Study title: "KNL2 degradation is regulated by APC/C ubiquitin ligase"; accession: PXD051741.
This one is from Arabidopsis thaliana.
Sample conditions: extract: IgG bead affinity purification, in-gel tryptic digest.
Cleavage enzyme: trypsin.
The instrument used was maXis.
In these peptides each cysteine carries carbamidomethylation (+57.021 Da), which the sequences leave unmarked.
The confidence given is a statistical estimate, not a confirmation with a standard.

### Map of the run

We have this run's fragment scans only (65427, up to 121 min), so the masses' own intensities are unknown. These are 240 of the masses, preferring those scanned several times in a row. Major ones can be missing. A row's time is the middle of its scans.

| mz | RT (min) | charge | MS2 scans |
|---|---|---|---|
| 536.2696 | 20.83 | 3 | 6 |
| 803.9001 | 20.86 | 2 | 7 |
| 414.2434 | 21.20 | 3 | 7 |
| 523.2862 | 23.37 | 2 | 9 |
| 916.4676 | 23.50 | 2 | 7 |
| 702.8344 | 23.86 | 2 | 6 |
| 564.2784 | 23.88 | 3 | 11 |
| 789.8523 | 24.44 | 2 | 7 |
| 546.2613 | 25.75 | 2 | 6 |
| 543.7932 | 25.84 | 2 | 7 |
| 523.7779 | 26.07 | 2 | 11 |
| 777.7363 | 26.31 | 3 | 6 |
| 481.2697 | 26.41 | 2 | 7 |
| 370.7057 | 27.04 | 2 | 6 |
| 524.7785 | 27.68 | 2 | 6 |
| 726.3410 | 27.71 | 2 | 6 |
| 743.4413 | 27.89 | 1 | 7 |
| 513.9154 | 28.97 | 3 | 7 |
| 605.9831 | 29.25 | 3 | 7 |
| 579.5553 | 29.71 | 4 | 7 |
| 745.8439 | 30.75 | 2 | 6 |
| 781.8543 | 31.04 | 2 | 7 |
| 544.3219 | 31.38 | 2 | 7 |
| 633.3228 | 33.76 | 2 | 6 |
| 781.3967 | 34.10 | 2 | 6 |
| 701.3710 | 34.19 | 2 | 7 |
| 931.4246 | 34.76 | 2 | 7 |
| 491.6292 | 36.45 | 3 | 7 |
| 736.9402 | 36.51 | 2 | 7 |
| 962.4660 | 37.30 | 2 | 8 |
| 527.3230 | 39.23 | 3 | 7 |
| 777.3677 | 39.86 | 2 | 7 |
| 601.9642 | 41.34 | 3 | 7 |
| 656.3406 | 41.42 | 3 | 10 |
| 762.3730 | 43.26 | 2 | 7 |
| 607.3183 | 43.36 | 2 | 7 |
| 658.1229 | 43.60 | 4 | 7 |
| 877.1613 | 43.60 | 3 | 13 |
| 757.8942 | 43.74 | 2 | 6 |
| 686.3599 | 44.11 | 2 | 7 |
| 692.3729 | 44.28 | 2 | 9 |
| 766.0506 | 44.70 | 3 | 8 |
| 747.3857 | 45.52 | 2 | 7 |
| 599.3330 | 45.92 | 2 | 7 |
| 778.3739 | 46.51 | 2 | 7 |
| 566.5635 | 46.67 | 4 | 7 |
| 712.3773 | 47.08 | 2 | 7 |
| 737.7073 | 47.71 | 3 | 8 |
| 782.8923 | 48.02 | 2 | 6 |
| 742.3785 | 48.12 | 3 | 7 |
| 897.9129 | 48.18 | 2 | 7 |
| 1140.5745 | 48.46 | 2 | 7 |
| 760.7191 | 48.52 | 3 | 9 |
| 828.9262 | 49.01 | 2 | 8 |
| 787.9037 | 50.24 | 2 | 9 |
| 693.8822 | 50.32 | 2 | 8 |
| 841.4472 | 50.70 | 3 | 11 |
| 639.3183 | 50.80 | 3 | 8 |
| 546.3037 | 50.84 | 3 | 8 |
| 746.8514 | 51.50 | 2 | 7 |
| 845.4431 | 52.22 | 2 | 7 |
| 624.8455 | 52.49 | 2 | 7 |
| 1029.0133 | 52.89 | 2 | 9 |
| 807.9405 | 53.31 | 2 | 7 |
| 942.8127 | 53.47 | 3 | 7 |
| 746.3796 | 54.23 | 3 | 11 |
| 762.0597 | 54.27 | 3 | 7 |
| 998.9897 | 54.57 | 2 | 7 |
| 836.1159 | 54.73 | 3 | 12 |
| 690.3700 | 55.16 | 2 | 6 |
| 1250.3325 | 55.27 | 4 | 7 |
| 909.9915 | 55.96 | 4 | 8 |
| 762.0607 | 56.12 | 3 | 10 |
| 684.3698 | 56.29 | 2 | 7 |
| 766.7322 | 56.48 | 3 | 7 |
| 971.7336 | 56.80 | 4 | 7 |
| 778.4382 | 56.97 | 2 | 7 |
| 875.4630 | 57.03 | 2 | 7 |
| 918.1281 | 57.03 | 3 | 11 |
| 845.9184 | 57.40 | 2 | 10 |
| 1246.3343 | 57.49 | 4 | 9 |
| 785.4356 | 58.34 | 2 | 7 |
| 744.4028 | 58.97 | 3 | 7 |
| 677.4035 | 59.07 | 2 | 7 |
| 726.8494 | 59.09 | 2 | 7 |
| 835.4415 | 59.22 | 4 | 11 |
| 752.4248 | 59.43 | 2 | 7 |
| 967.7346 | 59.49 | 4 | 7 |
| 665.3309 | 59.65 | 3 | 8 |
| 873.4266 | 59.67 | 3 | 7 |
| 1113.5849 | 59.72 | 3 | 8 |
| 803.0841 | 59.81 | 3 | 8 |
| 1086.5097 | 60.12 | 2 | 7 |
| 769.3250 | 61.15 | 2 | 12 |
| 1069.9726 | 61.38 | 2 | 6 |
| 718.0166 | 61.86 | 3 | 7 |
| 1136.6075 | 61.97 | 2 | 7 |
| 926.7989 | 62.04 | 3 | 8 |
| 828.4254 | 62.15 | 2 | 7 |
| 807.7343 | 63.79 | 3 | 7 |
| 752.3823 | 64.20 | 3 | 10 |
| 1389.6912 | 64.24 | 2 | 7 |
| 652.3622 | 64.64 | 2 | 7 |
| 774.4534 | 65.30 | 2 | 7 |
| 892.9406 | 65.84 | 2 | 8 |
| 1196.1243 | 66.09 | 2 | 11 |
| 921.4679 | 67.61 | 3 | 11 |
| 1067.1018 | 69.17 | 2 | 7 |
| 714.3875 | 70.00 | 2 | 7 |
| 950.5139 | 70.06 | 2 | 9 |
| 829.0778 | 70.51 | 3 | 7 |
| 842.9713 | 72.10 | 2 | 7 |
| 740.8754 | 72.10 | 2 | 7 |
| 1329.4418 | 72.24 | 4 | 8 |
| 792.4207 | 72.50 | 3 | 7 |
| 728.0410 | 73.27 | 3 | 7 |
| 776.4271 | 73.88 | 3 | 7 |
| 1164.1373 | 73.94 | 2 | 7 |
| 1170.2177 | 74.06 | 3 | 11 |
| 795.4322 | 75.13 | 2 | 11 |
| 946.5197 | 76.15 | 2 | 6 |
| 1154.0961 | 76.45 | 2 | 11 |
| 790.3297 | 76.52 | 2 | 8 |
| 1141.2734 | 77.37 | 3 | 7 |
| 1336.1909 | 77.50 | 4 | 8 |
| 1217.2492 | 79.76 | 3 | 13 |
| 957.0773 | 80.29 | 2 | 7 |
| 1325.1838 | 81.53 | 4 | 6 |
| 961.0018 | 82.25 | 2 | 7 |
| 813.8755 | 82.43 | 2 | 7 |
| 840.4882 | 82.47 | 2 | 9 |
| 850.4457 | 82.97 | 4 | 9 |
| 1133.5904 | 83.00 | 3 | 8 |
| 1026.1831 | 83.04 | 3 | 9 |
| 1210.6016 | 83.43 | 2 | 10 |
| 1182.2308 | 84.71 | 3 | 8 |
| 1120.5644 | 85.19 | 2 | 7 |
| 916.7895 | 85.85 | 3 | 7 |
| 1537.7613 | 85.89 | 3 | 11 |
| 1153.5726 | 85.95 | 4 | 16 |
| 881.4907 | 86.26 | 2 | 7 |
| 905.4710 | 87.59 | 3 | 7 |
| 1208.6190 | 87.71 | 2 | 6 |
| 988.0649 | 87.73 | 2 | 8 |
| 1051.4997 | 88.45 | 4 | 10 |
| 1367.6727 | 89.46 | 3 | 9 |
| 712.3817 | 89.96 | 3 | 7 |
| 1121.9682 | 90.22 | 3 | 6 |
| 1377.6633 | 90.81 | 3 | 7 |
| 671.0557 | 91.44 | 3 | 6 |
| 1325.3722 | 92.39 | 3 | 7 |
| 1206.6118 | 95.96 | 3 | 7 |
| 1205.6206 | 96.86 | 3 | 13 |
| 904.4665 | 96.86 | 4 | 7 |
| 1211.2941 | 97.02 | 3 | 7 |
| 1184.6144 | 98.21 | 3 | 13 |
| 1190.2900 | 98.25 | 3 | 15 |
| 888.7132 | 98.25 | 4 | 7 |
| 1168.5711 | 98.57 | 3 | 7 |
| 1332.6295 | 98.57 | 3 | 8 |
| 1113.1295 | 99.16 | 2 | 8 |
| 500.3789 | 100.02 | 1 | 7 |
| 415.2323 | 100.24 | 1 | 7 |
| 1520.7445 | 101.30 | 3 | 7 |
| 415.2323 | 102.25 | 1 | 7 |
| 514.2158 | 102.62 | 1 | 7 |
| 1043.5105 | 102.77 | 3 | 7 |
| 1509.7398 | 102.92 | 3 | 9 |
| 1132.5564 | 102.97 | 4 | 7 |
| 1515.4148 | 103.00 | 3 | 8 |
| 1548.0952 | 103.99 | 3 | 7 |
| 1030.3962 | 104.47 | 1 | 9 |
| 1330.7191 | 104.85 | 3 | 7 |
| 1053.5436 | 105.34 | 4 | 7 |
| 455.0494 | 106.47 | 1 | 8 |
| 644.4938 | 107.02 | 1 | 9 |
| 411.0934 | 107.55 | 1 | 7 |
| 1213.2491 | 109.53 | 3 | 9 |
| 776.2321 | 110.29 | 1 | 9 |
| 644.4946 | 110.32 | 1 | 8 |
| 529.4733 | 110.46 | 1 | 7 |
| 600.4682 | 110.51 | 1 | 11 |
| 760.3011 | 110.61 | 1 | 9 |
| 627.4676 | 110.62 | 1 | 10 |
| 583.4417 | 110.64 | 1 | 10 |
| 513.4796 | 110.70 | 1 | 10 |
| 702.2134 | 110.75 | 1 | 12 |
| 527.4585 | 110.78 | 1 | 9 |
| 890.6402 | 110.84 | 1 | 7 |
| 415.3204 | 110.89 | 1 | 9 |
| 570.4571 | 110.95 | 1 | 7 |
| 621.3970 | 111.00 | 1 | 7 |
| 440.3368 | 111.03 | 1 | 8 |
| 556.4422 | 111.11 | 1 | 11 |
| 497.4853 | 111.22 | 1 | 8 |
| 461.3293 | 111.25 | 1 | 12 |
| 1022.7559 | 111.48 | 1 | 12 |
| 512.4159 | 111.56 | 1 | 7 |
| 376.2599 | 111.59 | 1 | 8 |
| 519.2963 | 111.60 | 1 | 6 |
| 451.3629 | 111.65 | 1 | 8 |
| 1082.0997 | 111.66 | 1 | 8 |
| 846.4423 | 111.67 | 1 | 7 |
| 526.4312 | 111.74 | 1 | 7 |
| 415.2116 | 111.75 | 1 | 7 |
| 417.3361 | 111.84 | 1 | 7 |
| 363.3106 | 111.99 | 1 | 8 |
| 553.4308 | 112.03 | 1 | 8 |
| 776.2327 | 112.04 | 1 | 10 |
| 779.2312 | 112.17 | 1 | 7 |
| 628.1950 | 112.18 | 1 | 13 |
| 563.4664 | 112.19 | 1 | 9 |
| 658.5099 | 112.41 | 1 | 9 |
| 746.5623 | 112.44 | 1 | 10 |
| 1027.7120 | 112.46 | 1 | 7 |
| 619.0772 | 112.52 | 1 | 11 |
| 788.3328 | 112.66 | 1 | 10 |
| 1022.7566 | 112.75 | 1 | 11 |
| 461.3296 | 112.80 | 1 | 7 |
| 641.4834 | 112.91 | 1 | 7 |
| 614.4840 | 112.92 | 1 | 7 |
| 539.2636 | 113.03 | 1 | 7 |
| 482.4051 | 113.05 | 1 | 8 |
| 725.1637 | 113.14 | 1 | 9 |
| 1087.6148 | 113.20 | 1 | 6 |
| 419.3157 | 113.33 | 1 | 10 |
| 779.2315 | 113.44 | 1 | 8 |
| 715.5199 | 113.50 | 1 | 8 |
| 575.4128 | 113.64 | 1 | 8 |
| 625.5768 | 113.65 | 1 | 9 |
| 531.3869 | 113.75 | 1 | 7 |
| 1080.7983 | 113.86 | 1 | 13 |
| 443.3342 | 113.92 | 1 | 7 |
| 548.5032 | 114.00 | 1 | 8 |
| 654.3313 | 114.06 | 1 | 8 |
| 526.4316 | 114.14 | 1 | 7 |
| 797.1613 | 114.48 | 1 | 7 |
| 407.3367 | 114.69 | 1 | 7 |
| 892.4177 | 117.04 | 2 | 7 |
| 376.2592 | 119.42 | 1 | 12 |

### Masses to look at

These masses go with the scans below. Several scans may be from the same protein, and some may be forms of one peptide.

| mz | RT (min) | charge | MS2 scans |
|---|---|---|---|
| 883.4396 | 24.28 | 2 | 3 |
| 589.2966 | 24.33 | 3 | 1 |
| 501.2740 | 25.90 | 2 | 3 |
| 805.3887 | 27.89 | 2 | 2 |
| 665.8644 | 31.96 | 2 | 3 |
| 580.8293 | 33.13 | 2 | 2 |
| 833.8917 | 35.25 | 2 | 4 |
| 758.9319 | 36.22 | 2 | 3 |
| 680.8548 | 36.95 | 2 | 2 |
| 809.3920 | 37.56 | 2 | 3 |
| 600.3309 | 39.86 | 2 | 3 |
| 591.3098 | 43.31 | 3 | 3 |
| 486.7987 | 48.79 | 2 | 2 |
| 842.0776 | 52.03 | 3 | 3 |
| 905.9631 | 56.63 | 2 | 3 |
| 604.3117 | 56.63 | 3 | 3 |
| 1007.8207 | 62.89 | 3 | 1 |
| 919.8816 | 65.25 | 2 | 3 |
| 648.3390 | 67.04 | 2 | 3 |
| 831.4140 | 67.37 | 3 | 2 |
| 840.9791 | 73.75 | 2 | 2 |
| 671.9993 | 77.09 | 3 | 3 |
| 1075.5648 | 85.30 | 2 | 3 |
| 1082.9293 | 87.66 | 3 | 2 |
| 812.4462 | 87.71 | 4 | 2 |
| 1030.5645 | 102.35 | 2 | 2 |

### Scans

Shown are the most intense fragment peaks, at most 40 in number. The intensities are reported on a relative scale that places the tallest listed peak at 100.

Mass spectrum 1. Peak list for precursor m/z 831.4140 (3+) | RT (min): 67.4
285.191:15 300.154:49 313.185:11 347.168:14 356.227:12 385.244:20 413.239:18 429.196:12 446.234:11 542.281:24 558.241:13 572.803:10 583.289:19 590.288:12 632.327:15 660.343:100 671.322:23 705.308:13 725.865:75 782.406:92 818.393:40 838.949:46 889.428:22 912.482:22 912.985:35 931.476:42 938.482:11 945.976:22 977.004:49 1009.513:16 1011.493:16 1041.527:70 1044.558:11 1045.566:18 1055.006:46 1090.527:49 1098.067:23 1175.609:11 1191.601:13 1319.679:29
Assignment: AAGLASMIAAMRPDIDNIDEYVR
Confidence in the match: high
From: hypothetical protein (AN1_LOCUS26742, A0A654GF01)
Annotation: 818.393 (y(13)^2) | 889.428 (y(15)^2) | 945.976 (y(16)^2) | 1011.493 (y(17)^2) | 1055.006 (y(18)^2) | 1090.527 (y(19)^2) | 313.185 (b(4)) | 572.803 (b(12)^2) | 285.191 (a(4))
Further peaks fit a co-eluting peptide: LGEIEEFILMPNVANLQHVGDR (3+, m/z 832.10): 300.154 (b(3)) | 347.168 (y(3)) | 413.239 (b(4)) | 446.234 (y(4)) | 542.281 (b(5)) | 671.322 (b(6)) | 931.476 (b(8)) | 938.482 (y(8)) | 1009.513 (y(9)) | 1044.558 (b(9)) | 1175.609 (b(10)) | 1319.679 (y(12))

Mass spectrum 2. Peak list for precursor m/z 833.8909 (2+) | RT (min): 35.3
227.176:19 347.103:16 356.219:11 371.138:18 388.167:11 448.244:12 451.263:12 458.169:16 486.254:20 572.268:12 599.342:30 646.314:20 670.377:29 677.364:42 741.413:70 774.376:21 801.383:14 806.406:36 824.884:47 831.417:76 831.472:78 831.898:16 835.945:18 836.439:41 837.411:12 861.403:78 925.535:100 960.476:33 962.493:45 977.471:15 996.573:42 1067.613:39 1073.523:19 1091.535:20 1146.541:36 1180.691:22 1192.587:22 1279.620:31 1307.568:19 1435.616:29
Assignment: QCVSTEGVEPEYIR
Confidence in the match: very high
From: hypothetical protein (AN1_LOCUS26742, A0A654GF01)
Annotation: 451.263 (y(3)) | 677.364 (y(5)) | 806.406 (y(6)) | 962.493 (y(8)) | 1091.535 (y(9)) | 1192.587 (y(10)) | 1279.620 (y(11)) | 388.167 (b(3)) | 1073.523 (y(9)-18) | 371.138 (b(3)-17) | 458.169 (b(4)-17) | 824.884 (p-18^2)
Further peaks fit a co-eluting peptide: KEEVLAAPAPIVAETK (2+, m/z 833.48): 448.244 (y(4)) | 486.254 (b(4)) | 599.342 (b(5)) | 670.377 (b(6)) | 741.413 (b(7)) | 925.535 (y(9)) | 996.573 (y(10)) | 1067.613 (y(11)) | 1180.691 (y(12))

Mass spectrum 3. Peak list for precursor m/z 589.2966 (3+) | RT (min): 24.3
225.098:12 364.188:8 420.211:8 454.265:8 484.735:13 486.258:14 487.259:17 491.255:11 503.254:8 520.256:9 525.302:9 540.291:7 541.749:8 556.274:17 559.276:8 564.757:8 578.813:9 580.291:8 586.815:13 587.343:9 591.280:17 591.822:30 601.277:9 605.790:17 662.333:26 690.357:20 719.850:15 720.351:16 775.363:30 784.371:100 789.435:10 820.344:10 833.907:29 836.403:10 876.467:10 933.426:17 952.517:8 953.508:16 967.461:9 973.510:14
Assignment: VVEDLKDESEQYRR
Confidence in the match: very high
From: hypothetical protein (AN1_LOCUS26742, A0A654GF01)
Annotation: 967.461 (y(7)) | 541.749 (y(8)^2) | 605.790 (y(9)^2) | 662.333 (y(10)^2) | 719.850 (y(11)^2) | 784.371 (y(12)^2) | 833.907 (y(13)^2) | 556.274 (y(13)^3) | 775.363 (y(12)-18^2) | 720.351 (y(11)^2 M+1)
Further peaks fit a co-eluting peptide: TTPSVVAMNQK (2+, m/z 588.31): 486.258 (b(5)) | 520.256 (y(4)) | 690.357 (y(6)) | 789.435 (y(7)) | 876.467 (y(8)) | 973.510 (y(9))

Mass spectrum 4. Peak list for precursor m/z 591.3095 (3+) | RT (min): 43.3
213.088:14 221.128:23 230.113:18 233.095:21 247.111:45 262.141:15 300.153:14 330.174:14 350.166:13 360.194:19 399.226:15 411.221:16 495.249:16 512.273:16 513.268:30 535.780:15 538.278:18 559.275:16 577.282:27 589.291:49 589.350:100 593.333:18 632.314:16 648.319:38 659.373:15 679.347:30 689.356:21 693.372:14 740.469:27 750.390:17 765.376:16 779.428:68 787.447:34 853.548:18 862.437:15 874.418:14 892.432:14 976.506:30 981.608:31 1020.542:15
Assignment: HNLISNASATIASLDDK at M+2
Confidence in the match: moderate
From: RRM domain-containing protein (AXX17_At1g61970, A0A178WJ97), if the peptide is right
Annotation: 262.141 (y(2)) | 577.282 (y(5)) | 648.319 (y(6)) | 862.437 (y(8)) | 679.347 (b(6)) | 750.390 (b(7)) | 559.275 (y(5)-18) | 632.314 (b(13)-17^2)

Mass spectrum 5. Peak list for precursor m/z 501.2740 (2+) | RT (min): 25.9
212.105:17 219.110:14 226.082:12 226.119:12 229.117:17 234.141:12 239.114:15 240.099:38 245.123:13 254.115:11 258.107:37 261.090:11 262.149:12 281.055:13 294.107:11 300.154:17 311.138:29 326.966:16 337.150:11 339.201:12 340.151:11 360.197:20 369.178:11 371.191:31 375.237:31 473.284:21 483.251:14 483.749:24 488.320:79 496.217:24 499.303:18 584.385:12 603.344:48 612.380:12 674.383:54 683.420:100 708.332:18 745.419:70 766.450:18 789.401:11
Assignment: QQAADLISR
Confidence in the match: very high
From: hypothetical protein (AN1_LOCUS26742, A0A654GF01)
Annotation: 262.149 (y(2)) | 375.237 (y(3)) | 488.320 (y(4)) | 603.344 (y(5)) | 674.383 (y(6)) | 745.419 (y(7)) | 245.123 (y(2)-17) | 239.114 (b(2)-18) | 240.099 (b(2)-17) | 311.138 (b(3)-17) | 496.217 (b(5)-18) | 229.117 (int(DL)) | 258.107 (int(AAD)) | 300.154 (int(ADL)) | 371.191 (int(AADL))

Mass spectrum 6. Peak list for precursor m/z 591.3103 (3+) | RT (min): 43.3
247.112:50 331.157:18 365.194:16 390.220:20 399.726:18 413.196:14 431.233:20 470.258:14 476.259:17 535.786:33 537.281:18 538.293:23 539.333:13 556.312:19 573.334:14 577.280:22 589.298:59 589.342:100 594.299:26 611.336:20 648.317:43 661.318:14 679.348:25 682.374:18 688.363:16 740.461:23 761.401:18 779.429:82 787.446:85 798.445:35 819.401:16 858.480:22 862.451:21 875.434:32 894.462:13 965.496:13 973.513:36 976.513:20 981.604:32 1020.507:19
Assignment: HNLISNASATIASLDDK at M+2
Confidence in the match: high
From: RRM domain-containing protein (AXX17_At1g61970, A0A178WJ97)
Annotation: 577.280 (y(5)) | 648.317 (y(6)) | 761.401 (y(7)) | 862.451 (y(8)) | 1020.507 (y(10)) | 365.194 (b(3)) | 679.348 (b(6)) | 594.299 (y(12)-18^2) | 819.401 (b(8)-18) | 688.363 (b(14)-18^2) | 331.157 (int(ASAT))

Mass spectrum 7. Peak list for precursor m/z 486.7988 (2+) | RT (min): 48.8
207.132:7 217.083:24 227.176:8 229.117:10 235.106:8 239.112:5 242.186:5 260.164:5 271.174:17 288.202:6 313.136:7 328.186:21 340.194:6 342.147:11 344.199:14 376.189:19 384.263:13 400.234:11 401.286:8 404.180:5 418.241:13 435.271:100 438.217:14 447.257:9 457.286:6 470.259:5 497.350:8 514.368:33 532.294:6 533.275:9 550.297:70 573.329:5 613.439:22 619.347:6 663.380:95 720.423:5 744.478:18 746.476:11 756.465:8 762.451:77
Assignment: EVMVILIR
Confidence in the match: high
From: hypothetical protein (AN1_LOCUS26742, A0A654GF01)
Annotation: 288.202 (y(2)) | 401.286 (y(3)) | 514.368 (y(4)) | 613.439 (y(5)) | 744.478 (y(6)) | 229.117 (b(2)) | 271.174 (y(2)-17) | 384.263 (y(3)-17) | 342.147 (b(3)-18)

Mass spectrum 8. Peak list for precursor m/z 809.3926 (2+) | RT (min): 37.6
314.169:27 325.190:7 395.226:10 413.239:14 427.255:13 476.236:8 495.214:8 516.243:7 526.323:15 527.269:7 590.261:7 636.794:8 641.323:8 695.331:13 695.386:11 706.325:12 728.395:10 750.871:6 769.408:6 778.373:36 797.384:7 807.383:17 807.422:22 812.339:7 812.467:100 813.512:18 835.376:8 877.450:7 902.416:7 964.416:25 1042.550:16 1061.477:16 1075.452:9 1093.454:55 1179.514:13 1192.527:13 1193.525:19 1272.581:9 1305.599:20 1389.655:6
Assignment: SETQESQVAYVTFK at M+1
Confidence in the match: low
From: RRM domain-containing protein (AXX17_At1g61970, A0A178WJ97), if the peptide is right
Annotation: 395.226 (y(3)) | 728.395 (y(6)) | 1042.550 (y(9)) | 641.323 (y(11)-18^2) | 1305.599 (b(12)-18)

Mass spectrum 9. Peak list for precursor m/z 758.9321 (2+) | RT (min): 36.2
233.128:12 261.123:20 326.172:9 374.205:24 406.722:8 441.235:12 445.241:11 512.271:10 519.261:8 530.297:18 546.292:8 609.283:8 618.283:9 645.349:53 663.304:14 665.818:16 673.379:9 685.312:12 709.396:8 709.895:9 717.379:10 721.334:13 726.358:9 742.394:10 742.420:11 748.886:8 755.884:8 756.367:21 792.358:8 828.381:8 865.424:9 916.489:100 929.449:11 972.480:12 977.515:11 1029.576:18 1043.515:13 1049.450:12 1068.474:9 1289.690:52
Assignment: VKPYLPQICGTIK
Confidence in the match: high
From: hypothetical protein (AN1_LOCUS26742, A0A654GF01)
Annotation: 916.489 (y(8)) | 1029.576 (y(9)) | 1289.690 (y(11)) | 645.349 (y(11)^2) | 709.396 (y(12)^2) | 374.205 (int(PYL)) | 709.895 (y(12)^2 M+1)

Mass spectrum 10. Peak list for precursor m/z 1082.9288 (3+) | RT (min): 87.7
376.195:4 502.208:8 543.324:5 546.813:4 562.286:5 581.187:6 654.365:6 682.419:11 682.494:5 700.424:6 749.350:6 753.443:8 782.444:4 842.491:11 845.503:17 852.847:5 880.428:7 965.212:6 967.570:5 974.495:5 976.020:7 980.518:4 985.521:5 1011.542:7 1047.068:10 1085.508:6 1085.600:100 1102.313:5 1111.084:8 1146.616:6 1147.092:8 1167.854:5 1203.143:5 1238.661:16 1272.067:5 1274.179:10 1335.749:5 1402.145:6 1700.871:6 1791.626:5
Assignment: TITALSLAALAEAAAPYGIESFDSVLKPLWK
Confidence in the match: low
From: hypothetical protein (AN1_LOCUS26742, A0A654GF01), if the peptide is right
Annotation: 543.324 (y(4)) | 1111.084 (y(20)^2) | 1203.143 (y(22)^2) | 1238.661 (y(23)^2) | 1274.179 (y(24)^2) | 700.424 (b(7)) | 842.491 (b(9)) | 682.419 (b(7)-18) | 753.443 (b(8)-18)

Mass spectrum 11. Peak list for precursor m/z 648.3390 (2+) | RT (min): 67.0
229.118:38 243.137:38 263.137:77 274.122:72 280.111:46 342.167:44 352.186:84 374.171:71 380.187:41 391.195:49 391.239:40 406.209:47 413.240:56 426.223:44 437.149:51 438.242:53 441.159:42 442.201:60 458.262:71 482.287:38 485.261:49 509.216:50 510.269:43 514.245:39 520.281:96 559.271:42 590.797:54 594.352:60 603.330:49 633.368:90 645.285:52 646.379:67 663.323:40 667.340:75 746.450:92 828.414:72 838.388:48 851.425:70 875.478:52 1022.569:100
Assignment: ICFELLEMLK
Confidence in the match: very high
From: hypothetical protein (AN1_LOCUS26742, A0A654GF01)
Annotation: 391.239 (y(3)) | 520.281 (y(4)) | 633.368 (y(5)) | 746.450 (y(6)) | 875.478 (y(7)) | 438.242 (y(7)^2) | 1022.569 (y(8)) | 274.122 (b(2)) | 663.323 (b(5)) | 437.149 (int(CFE)) | 485.261 (int(ELLE))

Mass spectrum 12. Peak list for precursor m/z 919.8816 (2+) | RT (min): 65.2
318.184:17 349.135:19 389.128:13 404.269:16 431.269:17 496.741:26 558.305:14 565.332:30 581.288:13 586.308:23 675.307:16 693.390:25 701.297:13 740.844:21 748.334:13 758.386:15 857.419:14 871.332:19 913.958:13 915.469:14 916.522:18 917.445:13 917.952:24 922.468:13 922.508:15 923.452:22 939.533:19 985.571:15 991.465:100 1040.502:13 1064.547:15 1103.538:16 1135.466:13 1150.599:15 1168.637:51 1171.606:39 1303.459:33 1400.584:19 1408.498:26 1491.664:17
Assignment: IFGLPDDDNTEDSAQDS
Confidence in the match: high
From: Pre-mRNA-processing factor 19 homolog 1 (PRP19A, Q94BR4)
Annotation: 349.135 (y(3)) | 1408.498 (y(13)) | 318.184 (b(3)) | 431.269 (b(4)) | 758.386 (b(7))

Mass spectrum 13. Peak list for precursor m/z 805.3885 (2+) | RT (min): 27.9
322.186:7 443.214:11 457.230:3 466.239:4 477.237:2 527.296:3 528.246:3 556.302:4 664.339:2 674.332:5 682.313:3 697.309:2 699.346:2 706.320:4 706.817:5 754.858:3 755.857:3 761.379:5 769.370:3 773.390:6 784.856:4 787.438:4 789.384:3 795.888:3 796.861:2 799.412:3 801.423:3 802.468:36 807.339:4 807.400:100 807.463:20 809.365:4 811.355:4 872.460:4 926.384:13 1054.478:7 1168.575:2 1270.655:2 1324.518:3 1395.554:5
Against scan 3, the neutral mass is about 156.11 Da lighter. Moved by the same mass, divided by the ion's charge: scan 3's y(7) to 811.355 (y(6) here), y(12)^2 to 706.320 (y(11)^2 here), y(13)^2 to 755.857 (y(12)^2 here).
Assignment: VVEDLKDESEQYR
Confidence in the match: very high
From: hypothetical protein (AN1_LOCUS26742, A0A654GF01)
Annotation: 466.239 (y(3)) | 682.313 (y(5)) | 811.355 (y(6)) | 926.384 (y(7)) | 1054.478 (y(8)) | 706.320 (y(11)^2) | 755.857 (y(12)^2) | 443.214 (b(4)) | 556.302 (b(5)) | 799.412 (b(7)) | 697.309 (y(11)-18^2) | 706.817 (y(11)^2 M+1)

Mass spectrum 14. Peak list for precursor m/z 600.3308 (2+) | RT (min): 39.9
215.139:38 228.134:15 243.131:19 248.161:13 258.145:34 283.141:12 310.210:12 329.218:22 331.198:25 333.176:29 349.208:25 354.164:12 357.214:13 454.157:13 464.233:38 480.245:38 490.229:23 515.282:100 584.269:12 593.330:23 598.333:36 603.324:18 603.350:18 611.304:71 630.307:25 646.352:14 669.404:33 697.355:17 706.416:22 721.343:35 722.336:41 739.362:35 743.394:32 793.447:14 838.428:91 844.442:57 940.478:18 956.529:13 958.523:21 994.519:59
Assignment: EIITLDPSSPK
Confidence in the match: very high
From: RRM domain-containing protein (AXX17_At1g61970, A0A178WJ97)
Annotation: 331.198 (y(3)) | 515.282 (y(5)) | 258.145 (y(5)^2) | 630.307 (y(6)) | 743.394 (y(7)) | 844.442 (y(8)) | 243.131 (b(2)) | 215.139 (a(2))

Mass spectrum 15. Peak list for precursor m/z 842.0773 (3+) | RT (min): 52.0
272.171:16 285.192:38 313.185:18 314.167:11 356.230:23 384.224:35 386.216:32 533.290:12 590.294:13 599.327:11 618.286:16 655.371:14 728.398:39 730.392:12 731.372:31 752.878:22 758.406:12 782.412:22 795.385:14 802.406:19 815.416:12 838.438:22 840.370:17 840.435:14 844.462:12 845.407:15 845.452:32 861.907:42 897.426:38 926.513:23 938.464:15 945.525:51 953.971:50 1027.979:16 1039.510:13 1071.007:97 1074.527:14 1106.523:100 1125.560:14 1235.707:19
Compared with scan 1, this peptide measures about 31.99 Da heavier. Recurring here: that scan's b(4). Moved by the same mass, divided by the ion's charge: that scan's y(18)^2 to 1071.007, y(19)^2 to 1106.523.
Assignment: AAGLASM[Oxidation]IAAM[Oxidation]RPDIDNIDEYVR
Confidence in the match: high
From: hypothetical protein (AN1_LOCUS26742, A0A654GF01)
Annotation: 752.878 (y(12)^2) | 861.907 (y(14)^2) | 897.426 (y(15)^2) | 953.971 (y(16)^2) | 1071.007 (y(18)^2) | 1106.523 (y(19)^2) | 313.185 (b(4)) | 384.224 (b(5)) | 618.286 (b(7)) | 731.372 (b(8)) | 802.406 (b(9)) | 1074.527 (y(19)-64^2) | 285.192 (a(4)) | 356.230 (a(5)) | 590.294 (a(7))

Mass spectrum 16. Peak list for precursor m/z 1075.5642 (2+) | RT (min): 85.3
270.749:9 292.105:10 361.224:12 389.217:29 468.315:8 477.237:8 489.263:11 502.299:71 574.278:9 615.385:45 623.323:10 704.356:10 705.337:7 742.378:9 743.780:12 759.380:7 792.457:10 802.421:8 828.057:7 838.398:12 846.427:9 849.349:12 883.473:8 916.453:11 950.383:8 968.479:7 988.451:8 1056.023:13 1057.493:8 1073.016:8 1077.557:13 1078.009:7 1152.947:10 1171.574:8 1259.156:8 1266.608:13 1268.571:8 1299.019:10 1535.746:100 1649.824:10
Assignment: AIGFIIPLMDAIYASYYTK
Confidence in the match: low
From: hypothetical protein (AN1_LOCUS26742, A0A654GF01), if the peptide is right
Annotation: 574.278 (y(4)) | 1535.746 (y(13)) | 389.217 (b(4)) | 502.299 (b(5)) | 615.385 (b(6)) | 361.224 (a(4))

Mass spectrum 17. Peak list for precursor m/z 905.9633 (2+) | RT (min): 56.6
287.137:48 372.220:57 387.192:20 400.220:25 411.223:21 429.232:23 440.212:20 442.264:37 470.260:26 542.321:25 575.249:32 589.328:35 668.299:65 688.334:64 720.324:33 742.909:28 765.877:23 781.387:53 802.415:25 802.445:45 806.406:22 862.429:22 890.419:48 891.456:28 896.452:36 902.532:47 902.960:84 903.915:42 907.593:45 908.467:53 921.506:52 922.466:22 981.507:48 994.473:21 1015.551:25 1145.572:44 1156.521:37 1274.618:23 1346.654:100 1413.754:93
Assignment: SLVEIIEHGLSDENQK
Confidence in the match: high
From: hypothetical protein (AN1_LOCUS26742, A0A654GF01)
Annotation: 720.324 (y(6)) | 890.419 (y(8)) | 1156.521 (y(10)) | 429.232 (b(4)) | 542.321 (b(5)) | 921.506 (b(8)) | 411.223 (b(4)-18)

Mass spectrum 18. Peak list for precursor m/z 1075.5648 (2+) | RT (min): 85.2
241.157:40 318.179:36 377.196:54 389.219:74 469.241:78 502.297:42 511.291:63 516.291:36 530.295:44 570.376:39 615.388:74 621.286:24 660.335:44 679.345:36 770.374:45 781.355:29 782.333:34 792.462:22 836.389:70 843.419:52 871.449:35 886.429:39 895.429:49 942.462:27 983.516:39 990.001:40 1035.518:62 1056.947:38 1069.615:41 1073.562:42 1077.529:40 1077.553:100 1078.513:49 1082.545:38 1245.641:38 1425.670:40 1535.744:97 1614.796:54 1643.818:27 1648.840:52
Assignment: AIGFIIPLMDAIYASYYTK
Confidence in the match: high
From: hypothetical protein (AN1_LOCUS26742, A0A654GF01)
Annotation: 895.429 (y(7)) | 1535.744 (y(13)) | 1648.840 (y(14)) | 983.516 (y(17)^2) | 389.219 (b(4)) | 502.297 (b(5)) | 615.388 (b(6)) | 318.179 (int(IGF))

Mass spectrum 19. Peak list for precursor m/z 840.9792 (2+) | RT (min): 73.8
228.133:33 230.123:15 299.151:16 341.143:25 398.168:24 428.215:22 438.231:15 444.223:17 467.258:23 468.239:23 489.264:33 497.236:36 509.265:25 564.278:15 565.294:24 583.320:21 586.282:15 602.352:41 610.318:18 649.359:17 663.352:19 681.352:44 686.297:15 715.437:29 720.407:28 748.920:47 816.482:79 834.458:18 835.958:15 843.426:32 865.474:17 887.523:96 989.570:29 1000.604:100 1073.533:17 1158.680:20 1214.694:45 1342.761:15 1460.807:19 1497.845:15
Assignment: AIGPQDVLATLLNN[Deamidated]LK
Confidence in the match: low
Could also be: AIGPQDVLATLLN[Deamidated]NLK (low)
The peaks do not settle the modification site.
From: hypothetical protein (AN1_LOCUS26742, A0A654GF01)
Annotation for the leading candidate: 489.264 (y(4)) | 602.352 (y(5)) | 715.437 (y(6)) | 816.482 (y(7)) | 887.523 (y(8)) | 1000.604 (y(9)) | 1214.694 (y(11)) | 1342.761 (y(12)) | 720.407 (y(13)^2) | 748.920 (y(14)^2) | 467.258 (b(5)) | 681.352 (b(7)) | 865.474 (b(9)) | 564.278 (b(6)-18) | 663.352 (b(7)-18) | 228.133 (int(LN)) | 341.143 (int(PQD)) | 398.168 (int(GPQD))

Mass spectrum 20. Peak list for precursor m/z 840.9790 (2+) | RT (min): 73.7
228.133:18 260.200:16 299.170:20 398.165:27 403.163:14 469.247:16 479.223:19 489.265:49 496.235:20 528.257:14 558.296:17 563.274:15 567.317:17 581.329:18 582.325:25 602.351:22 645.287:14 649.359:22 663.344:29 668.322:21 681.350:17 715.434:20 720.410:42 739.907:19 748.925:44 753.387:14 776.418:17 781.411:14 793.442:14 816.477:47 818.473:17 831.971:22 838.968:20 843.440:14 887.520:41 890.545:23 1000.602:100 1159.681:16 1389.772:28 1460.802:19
Assignment: AIGPQDVLATLLNN[Deamidated]LK
Confidence in the match: moderate
Could also be: AIGPQDVLATLLN[Deamidated]NLK (very low)
The peaks do not settle the modification site.
From: hypothetical protein (AN1_LOCUS26742, A0A654GF01)
Annotation for the leading candidate: 260.200 (y(2)) | 489.265 (y(4)) | 602.351 (y(5)) | 715.434 (y(6)) | 816.477 (y(7)) | 887.520 (y(8)) | 1000.602 (y(9)) | 720.410 (y(13)^2) | 748.925 (y(14)^2) | 681.350 (b(7)) | 739.907 (y(14)-18^2) | 663.344 (b(7)-18) | 776.418 (b(8)-18) | 831.971 (p-18^2) | 228.133 (int(LN)) | 398.165 (int(GPQD))

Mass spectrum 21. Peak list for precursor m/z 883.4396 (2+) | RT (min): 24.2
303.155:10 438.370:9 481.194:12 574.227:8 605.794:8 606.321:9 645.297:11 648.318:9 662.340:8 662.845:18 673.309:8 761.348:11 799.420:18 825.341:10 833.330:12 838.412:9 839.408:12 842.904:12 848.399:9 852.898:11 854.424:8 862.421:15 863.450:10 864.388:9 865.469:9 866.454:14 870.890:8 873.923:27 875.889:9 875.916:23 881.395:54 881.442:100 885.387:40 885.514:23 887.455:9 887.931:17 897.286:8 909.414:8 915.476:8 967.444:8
Same neutral mass as scan 3, in a different charge state and at about the same time. Recurring here: that scan's y(7), y(9)^2 and y(10)^2.
Assignment: VVEDLKDESEQYRR
Confidence in the match: high
From: hypothetical protein (AN1_LOCUS26742, A0A654GF01)
Annotation: 838.412 (y(6)) | 967.444 (y(7)) | 605.794 (y(9)^2) | 662.340 (y(10)^2) | 799.420 (b(7))

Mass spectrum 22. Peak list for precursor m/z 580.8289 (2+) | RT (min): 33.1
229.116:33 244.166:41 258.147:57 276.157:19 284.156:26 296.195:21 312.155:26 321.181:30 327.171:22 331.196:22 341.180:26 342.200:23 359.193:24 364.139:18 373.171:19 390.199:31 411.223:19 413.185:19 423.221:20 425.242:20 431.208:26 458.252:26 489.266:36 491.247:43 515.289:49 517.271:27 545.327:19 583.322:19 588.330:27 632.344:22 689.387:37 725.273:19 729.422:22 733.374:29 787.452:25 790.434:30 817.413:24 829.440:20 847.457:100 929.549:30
Assignment: LSIGTTVVNEK
Confidence in the match: very high
From: RRM domain-containing protein (AXX17_At1g61970, A0A178WJ97)
Annotation: 276.157 (y(2)) | 390.199 (y(3)) | 489.266 (y(4)) | 588.330 (y(5)) | 689.387 (y(6)) | 790.434 (y(7)) | 847.457 (y(8)) | 258.147 (y(2)-18) | 373.171 (y(3)-17) | 829.440 (y(8)-18) | 515.289 (y(10)-18^2) | 296.195 (b(3)-18) | 359.193 (int(SIGT))

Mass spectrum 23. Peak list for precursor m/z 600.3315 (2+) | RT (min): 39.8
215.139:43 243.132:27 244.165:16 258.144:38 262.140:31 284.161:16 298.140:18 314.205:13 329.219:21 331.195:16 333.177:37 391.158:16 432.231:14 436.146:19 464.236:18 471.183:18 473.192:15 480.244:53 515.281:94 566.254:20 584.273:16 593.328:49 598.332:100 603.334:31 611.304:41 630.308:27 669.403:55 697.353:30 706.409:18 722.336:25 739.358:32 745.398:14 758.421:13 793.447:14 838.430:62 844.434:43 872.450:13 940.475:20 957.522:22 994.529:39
Same precursor as scan 14 and at about the same time. Recurring here: that scan's b(2), y(3), y(5), y(5)^2, y(6) and y(8).
Assignment: EIITLDPSSPK
Confidence in the match: very high
From: RRM domain-containing protein (AXX17_At1g61970, A0A178WJ97)
Annotation: 244.165 (y(2)) | 331.195 (y(3)) | 515.281 (y(5)) | 258.144 (y(5)^2) | 630.308 (y(6)) | 844.434 (y(8)) | 957.522 (y(9)) | 243.132 (b(2)) | 215.139 (a(2))

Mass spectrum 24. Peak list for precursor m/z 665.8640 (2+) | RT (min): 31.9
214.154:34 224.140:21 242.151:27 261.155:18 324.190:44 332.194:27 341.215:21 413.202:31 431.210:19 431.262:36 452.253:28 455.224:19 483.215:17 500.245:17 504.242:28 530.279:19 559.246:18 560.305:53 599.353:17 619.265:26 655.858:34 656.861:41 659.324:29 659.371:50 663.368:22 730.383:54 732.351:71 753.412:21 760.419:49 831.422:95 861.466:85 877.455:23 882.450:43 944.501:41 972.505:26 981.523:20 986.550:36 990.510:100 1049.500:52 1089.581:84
Assignment: QLVETTVEVANK
Confidence in the match: very high
From: hypothetical protein (AN1_LOCUS26742, A0A654GF01)
Annotation: 261.155 (y(2)) | 332.194 (y(3)) | 431.262 (y(4)) | 560.305 (y(5)) | 659.371 (y(6)) | 760.419 (y(7)) | 861.466 (y(8)) | 990.510 (y(9)) | 1089.581 (y(10)) | 242.151 (b(2)) | 341.215 (b(3)) | 972.505 (y(9)-18) | 224.140 (b(2)-18) | 324.190 (b(3)-17) | 452.253 (b(4)-18) | 753.412 (b(7)-18) | 882.450 (b(8)-18) | 981.523 (b(9)-18) | 214.154 (a(2)) | 656.861 (p-18^2)

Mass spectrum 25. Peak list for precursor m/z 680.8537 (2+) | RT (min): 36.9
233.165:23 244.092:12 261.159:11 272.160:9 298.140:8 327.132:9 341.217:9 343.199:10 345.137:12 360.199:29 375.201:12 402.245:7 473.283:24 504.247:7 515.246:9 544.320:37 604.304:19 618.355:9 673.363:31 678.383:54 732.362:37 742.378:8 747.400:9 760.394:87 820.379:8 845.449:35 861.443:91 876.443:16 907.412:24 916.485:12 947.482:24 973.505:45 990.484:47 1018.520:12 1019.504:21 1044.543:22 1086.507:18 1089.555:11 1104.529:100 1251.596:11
Assignment: SALAAAEETAISAR
Confidence in the match: high
From: RRM domain-containing protein (AXX17_At1g61970, A0A178WJ97)
Annotation: 618.355 (y(6)) | 747.400 (y(7)) | 876.443 (y(8)) | 947.482 (y(9)) | 1018.520 (y(10)) | 1089.555 (y(11)) | 272.160 (b(3)) | 343.199 (b(4))

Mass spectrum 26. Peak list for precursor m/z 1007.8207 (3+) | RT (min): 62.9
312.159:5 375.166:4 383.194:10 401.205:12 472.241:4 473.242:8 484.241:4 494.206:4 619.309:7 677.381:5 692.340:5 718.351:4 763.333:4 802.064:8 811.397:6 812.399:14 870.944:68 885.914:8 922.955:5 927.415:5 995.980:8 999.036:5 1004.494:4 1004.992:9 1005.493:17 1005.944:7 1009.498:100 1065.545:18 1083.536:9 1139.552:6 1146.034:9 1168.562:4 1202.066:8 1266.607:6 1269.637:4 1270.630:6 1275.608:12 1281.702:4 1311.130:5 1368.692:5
Assignment: [Acetyl]-SVTAAFIDSDQTQHNILMDSQSTVSGVK
Confidence in the match: low
From: a variant or close relative of RRM domain-containing protein (AXX17_At1g61970, A0A178WJ97), if the peptide is right
Annotation: 677.381 (y(7)) | 922.955 (y(17)^2) | 1202.066 (y(22)^2) | 1275.608 (y(23)^2) | 1311.130 (y(24)^2) | 401.205 (b(4)) | 472.241 (b(5)) | 619.309 (b(6)) | 885.914 (b(16)^2) | 1266.607 (y(23)-18^2) | 312.159 (b(3)-18) | 383.194 (b(4)-18) | 473.242 (int(ILMD))

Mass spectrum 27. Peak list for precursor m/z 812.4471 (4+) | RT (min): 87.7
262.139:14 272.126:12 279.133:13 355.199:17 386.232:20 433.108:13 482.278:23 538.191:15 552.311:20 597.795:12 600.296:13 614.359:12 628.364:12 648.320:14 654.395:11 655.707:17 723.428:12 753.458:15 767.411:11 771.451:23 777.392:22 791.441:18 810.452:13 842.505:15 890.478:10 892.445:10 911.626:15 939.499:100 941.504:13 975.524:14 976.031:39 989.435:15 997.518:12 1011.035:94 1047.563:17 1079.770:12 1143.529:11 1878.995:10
Assignment: TITALSLAALAEAAAPYGIESFDSVLKPLWK
Confidence in the match: low
From: hypothetical protein (AN1_LOCUS26742, A0A654GF01), if the peptide is right
Annotation: 1878.995 (y(16)) | 975.524 (y(17)^2) | 1011.035 (y(18)^2) | 771.451 (b(8)) | 842.505 (b(9)) | 654.395 (y(5)-17) | 753.458 (b(8)-18) | 272.126 (int(AEA))

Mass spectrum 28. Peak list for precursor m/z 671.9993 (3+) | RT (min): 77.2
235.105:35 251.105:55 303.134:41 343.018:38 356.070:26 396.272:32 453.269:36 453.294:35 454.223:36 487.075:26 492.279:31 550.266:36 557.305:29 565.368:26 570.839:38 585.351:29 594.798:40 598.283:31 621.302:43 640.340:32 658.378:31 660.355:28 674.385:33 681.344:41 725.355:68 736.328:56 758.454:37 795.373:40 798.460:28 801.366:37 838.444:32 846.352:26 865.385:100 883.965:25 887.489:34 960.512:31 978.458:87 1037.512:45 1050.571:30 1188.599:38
Assignment: DYIYAVTPLLEDALM[Oxidation]DR
Confidence in the match: high
From: hypothetical protein (AN1_LOCUS26742, A0A654GF01)
Annotation: 550.266 (y(4)) | 621.302 (y(5)) | 736.328 (y(6)) | 865.385 (y(7)) | 978.458 (y(8)) | 1188.599 (y(10)) | 594.798 (y(10)^2) | 725.355 (b(6)) | 557.305 (y(5)-64) | 251.105 (a(2)) | 453.269 (int(PLLE))

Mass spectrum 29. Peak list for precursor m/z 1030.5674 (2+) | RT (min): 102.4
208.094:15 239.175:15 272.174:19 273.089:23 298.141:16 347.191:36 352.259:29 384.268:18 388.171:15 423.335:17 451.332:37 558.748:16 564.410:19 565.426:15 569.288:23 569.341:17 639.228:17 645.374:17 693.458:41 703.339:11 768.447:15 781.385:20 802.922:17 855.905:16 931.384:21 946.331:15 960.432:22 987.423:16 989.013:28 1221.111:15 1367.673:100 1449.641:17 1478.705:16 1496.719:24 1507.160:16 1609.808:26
Assignment: [Delta:H(2)C(2)]-ILVVIEPLLIDEDYYAR
Confidence in the match: low
From: hypothetical protein (AN1_LOCUS26742, A0A654GF01), if the peptide is right
Annotation: 931.384 (y(7)) | 1367.673 (y(11)) | 1496.719 (y(12)) | 1609.808 (y(13)) | 352.259 (b(3)) | 451.332 (b(4)) | 564.410 (b(5)) | 693.458 (b(6)) | 1478.705 (y(12)-18) | 423.335 (a(4))

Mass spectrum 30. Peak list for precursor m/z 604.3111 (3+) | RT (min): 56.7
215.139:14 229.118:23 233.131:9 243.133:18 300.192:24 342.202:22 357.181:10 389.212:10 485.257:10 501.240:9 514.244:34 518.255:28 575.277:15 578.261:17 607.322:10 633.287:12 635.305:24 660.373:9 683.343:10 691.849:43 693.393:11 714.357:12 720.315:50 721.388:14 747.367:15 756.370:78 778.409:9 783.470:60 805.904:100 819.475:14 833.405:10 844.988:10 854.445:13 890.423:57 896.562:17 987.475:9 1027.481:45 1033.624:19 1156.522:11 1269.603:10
Same neutral mass as scan 17, in a different charge state and at about the same time. Recurring here: scan 17's y(6), y(8) and y(10).
Assignment: SLVEIIEHGLSDENQK
Confidence in the match: very high
From: hypothetical protein (AN1_LOCUS26742, A0A654GF01)
Annotation: 389.212 (y(3)) | 518.255 (y(4)) | 633.287 (y(5)) | 720.315 (y(6)) | 833.405 (y(7)) | 890.423 (y(8)) | 1027.481 (y(9)) | 514.244 (y(9)^2) | 1156.522 (y(10)) | 1269.603 (y(11)) | 635.305 (y(11)^2) | 691.849 (y(12)^2) | 756.370 (y(13)^2) | 805.904 (y(14)^2) | 300.192 (b(3)) | 683.343 (y(12)-17^2) | 747.367 (y(13)-18^2) | 215.139 (int(EI-28)) | 229.118 (int(VE)) | 243.133 (int(EI)) | 342.202 (int(LVE)) | 485.257 (int(EIIE))

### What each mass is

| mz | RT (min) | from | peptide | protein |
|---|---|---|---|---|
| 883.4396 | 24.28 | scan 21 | VVEDLKDESEQYRR | hypothetical protein (A0A654GF01) |
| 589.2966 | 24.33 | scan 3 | VVEDLKDESEQYRR | hypothetical protein (A0A654GF01) |
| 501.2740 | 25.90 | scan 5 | QQAADLISR | hypothetical protein (A0A654GF01) |
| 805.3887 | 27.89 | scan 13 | VVEDLKDESEQYR | hypothetical protein (A0A654GF01) |
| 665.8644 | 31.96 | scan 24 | QLVETTVEVANK | hypothetical protein (A0A654GF01) |
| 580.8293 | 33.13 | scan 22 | LSIGTTVVNEK | RRM domain-containing protein (A0A178WJ97) |
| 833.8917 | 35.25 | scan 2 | QCVSTEGVEPEYIR | hypothetical protein (A0A654GF01) |
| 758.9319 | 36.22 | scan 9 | VKPYLPQICGTIK | hypothetical protein (A0A654GF01) |
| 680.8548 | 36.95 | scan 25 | SALAAAEETAISAR | RRM domain-containing protein (A0A178WJ97) |
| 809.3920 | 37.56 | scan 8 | SETQESQVAYVTFK at M+1 (uncertain) | RRM domain-containing protein (A0A178WJ97), if the peptide is right |
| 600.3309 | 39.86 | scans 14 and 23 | EIITLDPSSPK | RRM domain-containing protein (A0A178WJ97) |
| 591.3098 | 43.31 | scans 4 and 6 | HNLISNASATIASLDDK at M+2 | RRM domain-containing protein (A0A178WJ97) |
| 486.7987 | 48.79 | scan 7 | EVMVILIR | hypothetical protein (A0A654GF01) |
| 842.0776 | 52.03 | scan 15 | AAGLASM[Oxidation]IAAM[Oxidation]RPDIDNIDEYVR | hypothetical protein (A0A654GF01) |
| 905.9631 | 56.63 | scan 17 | SLVEIIEHGLSDENQK | hypothetical protein (A0A654GF01) |
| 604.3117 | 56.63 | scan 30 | SLVEIIEHGLSDENQK | hypothetical protein (A0A654GF01) |
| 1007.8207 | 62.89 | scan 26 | [Acetyl]-SVTAAFIDSDQTQHNILMDSQSTVSGVK (uncertain) | a variant or close relative of RRM domain-containing protein (A0A178WJ97), if the peptide is right |
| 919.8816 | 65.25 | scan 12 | IFGLPDDDNTEDSAQDS | PRP19A |
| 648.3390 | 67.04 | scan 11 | ICFELLEMLK | hypothetical protein (A0A654GF01) |
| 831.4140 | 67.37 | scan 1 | AAGLASMIAAMRPDIDNIDEYVR | hypothetical protein (A0A654GF01) |
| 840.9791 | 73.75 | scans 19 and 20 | AIGPQDVLATLLNN[Deamidated]LK (site uncertain) | hypothetical protein (A0A654GF01) |
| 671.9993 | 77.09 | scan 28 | DYIYAVTPLLEDALM[Oxidation]DR | hypothetical protein (A0A654GF01) |
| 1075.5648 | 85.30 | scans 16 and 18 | AIGFIIPLMDAIYASYYTK | hypothetical protein (A0A654GF01) |
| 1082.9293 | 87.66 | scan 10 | TITALSLAALAEAAAPYGIESFDSVLKPLWK (uncertain) | hypothetical protein (A0A654GF01), if the peptide is right |
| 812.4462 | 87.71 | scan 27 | TITALSLAALAEAAAPYGIESFDSVLKPLWK (uncertain) | hypothetical protein (A0A654GF01), if the peptide is right |
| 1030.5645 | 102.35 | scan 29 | [Delta:H(2)C(2)]-ILVVIEPLLIDEDYYAR (only a guess) | hypothetical protein (A0A654GF01), if the peptide is right |

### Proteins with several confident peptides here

- Scans 1, 2, 3, 5, 7, 9, 11, 13, 15, 17, 18, 19, 20, 21, 24, 28 and 30: 13 peptides of hypothetical protein (AN1_LOCUS26742, A0A654GF01). These scans cover residues 568-590, 650-665, 714-740, 759-772, 797-808, 818-831, 891-903, 915-923, 1024-1033, 1053-1068 and 1130-1146 of its 1270 residues. Scans 10, 16, 27 and 29 may belong here too.
- Scans 6, 14, 22, 23 and 25: 4 peptides of RRM domain-containing protein (AXX17_At1g61970, A0A178WJ97). These scans cover residues 158-174, 181-191, 207-220 and 260-270 of its 280 residues. Scans 4, 8 and 26 may belong here too.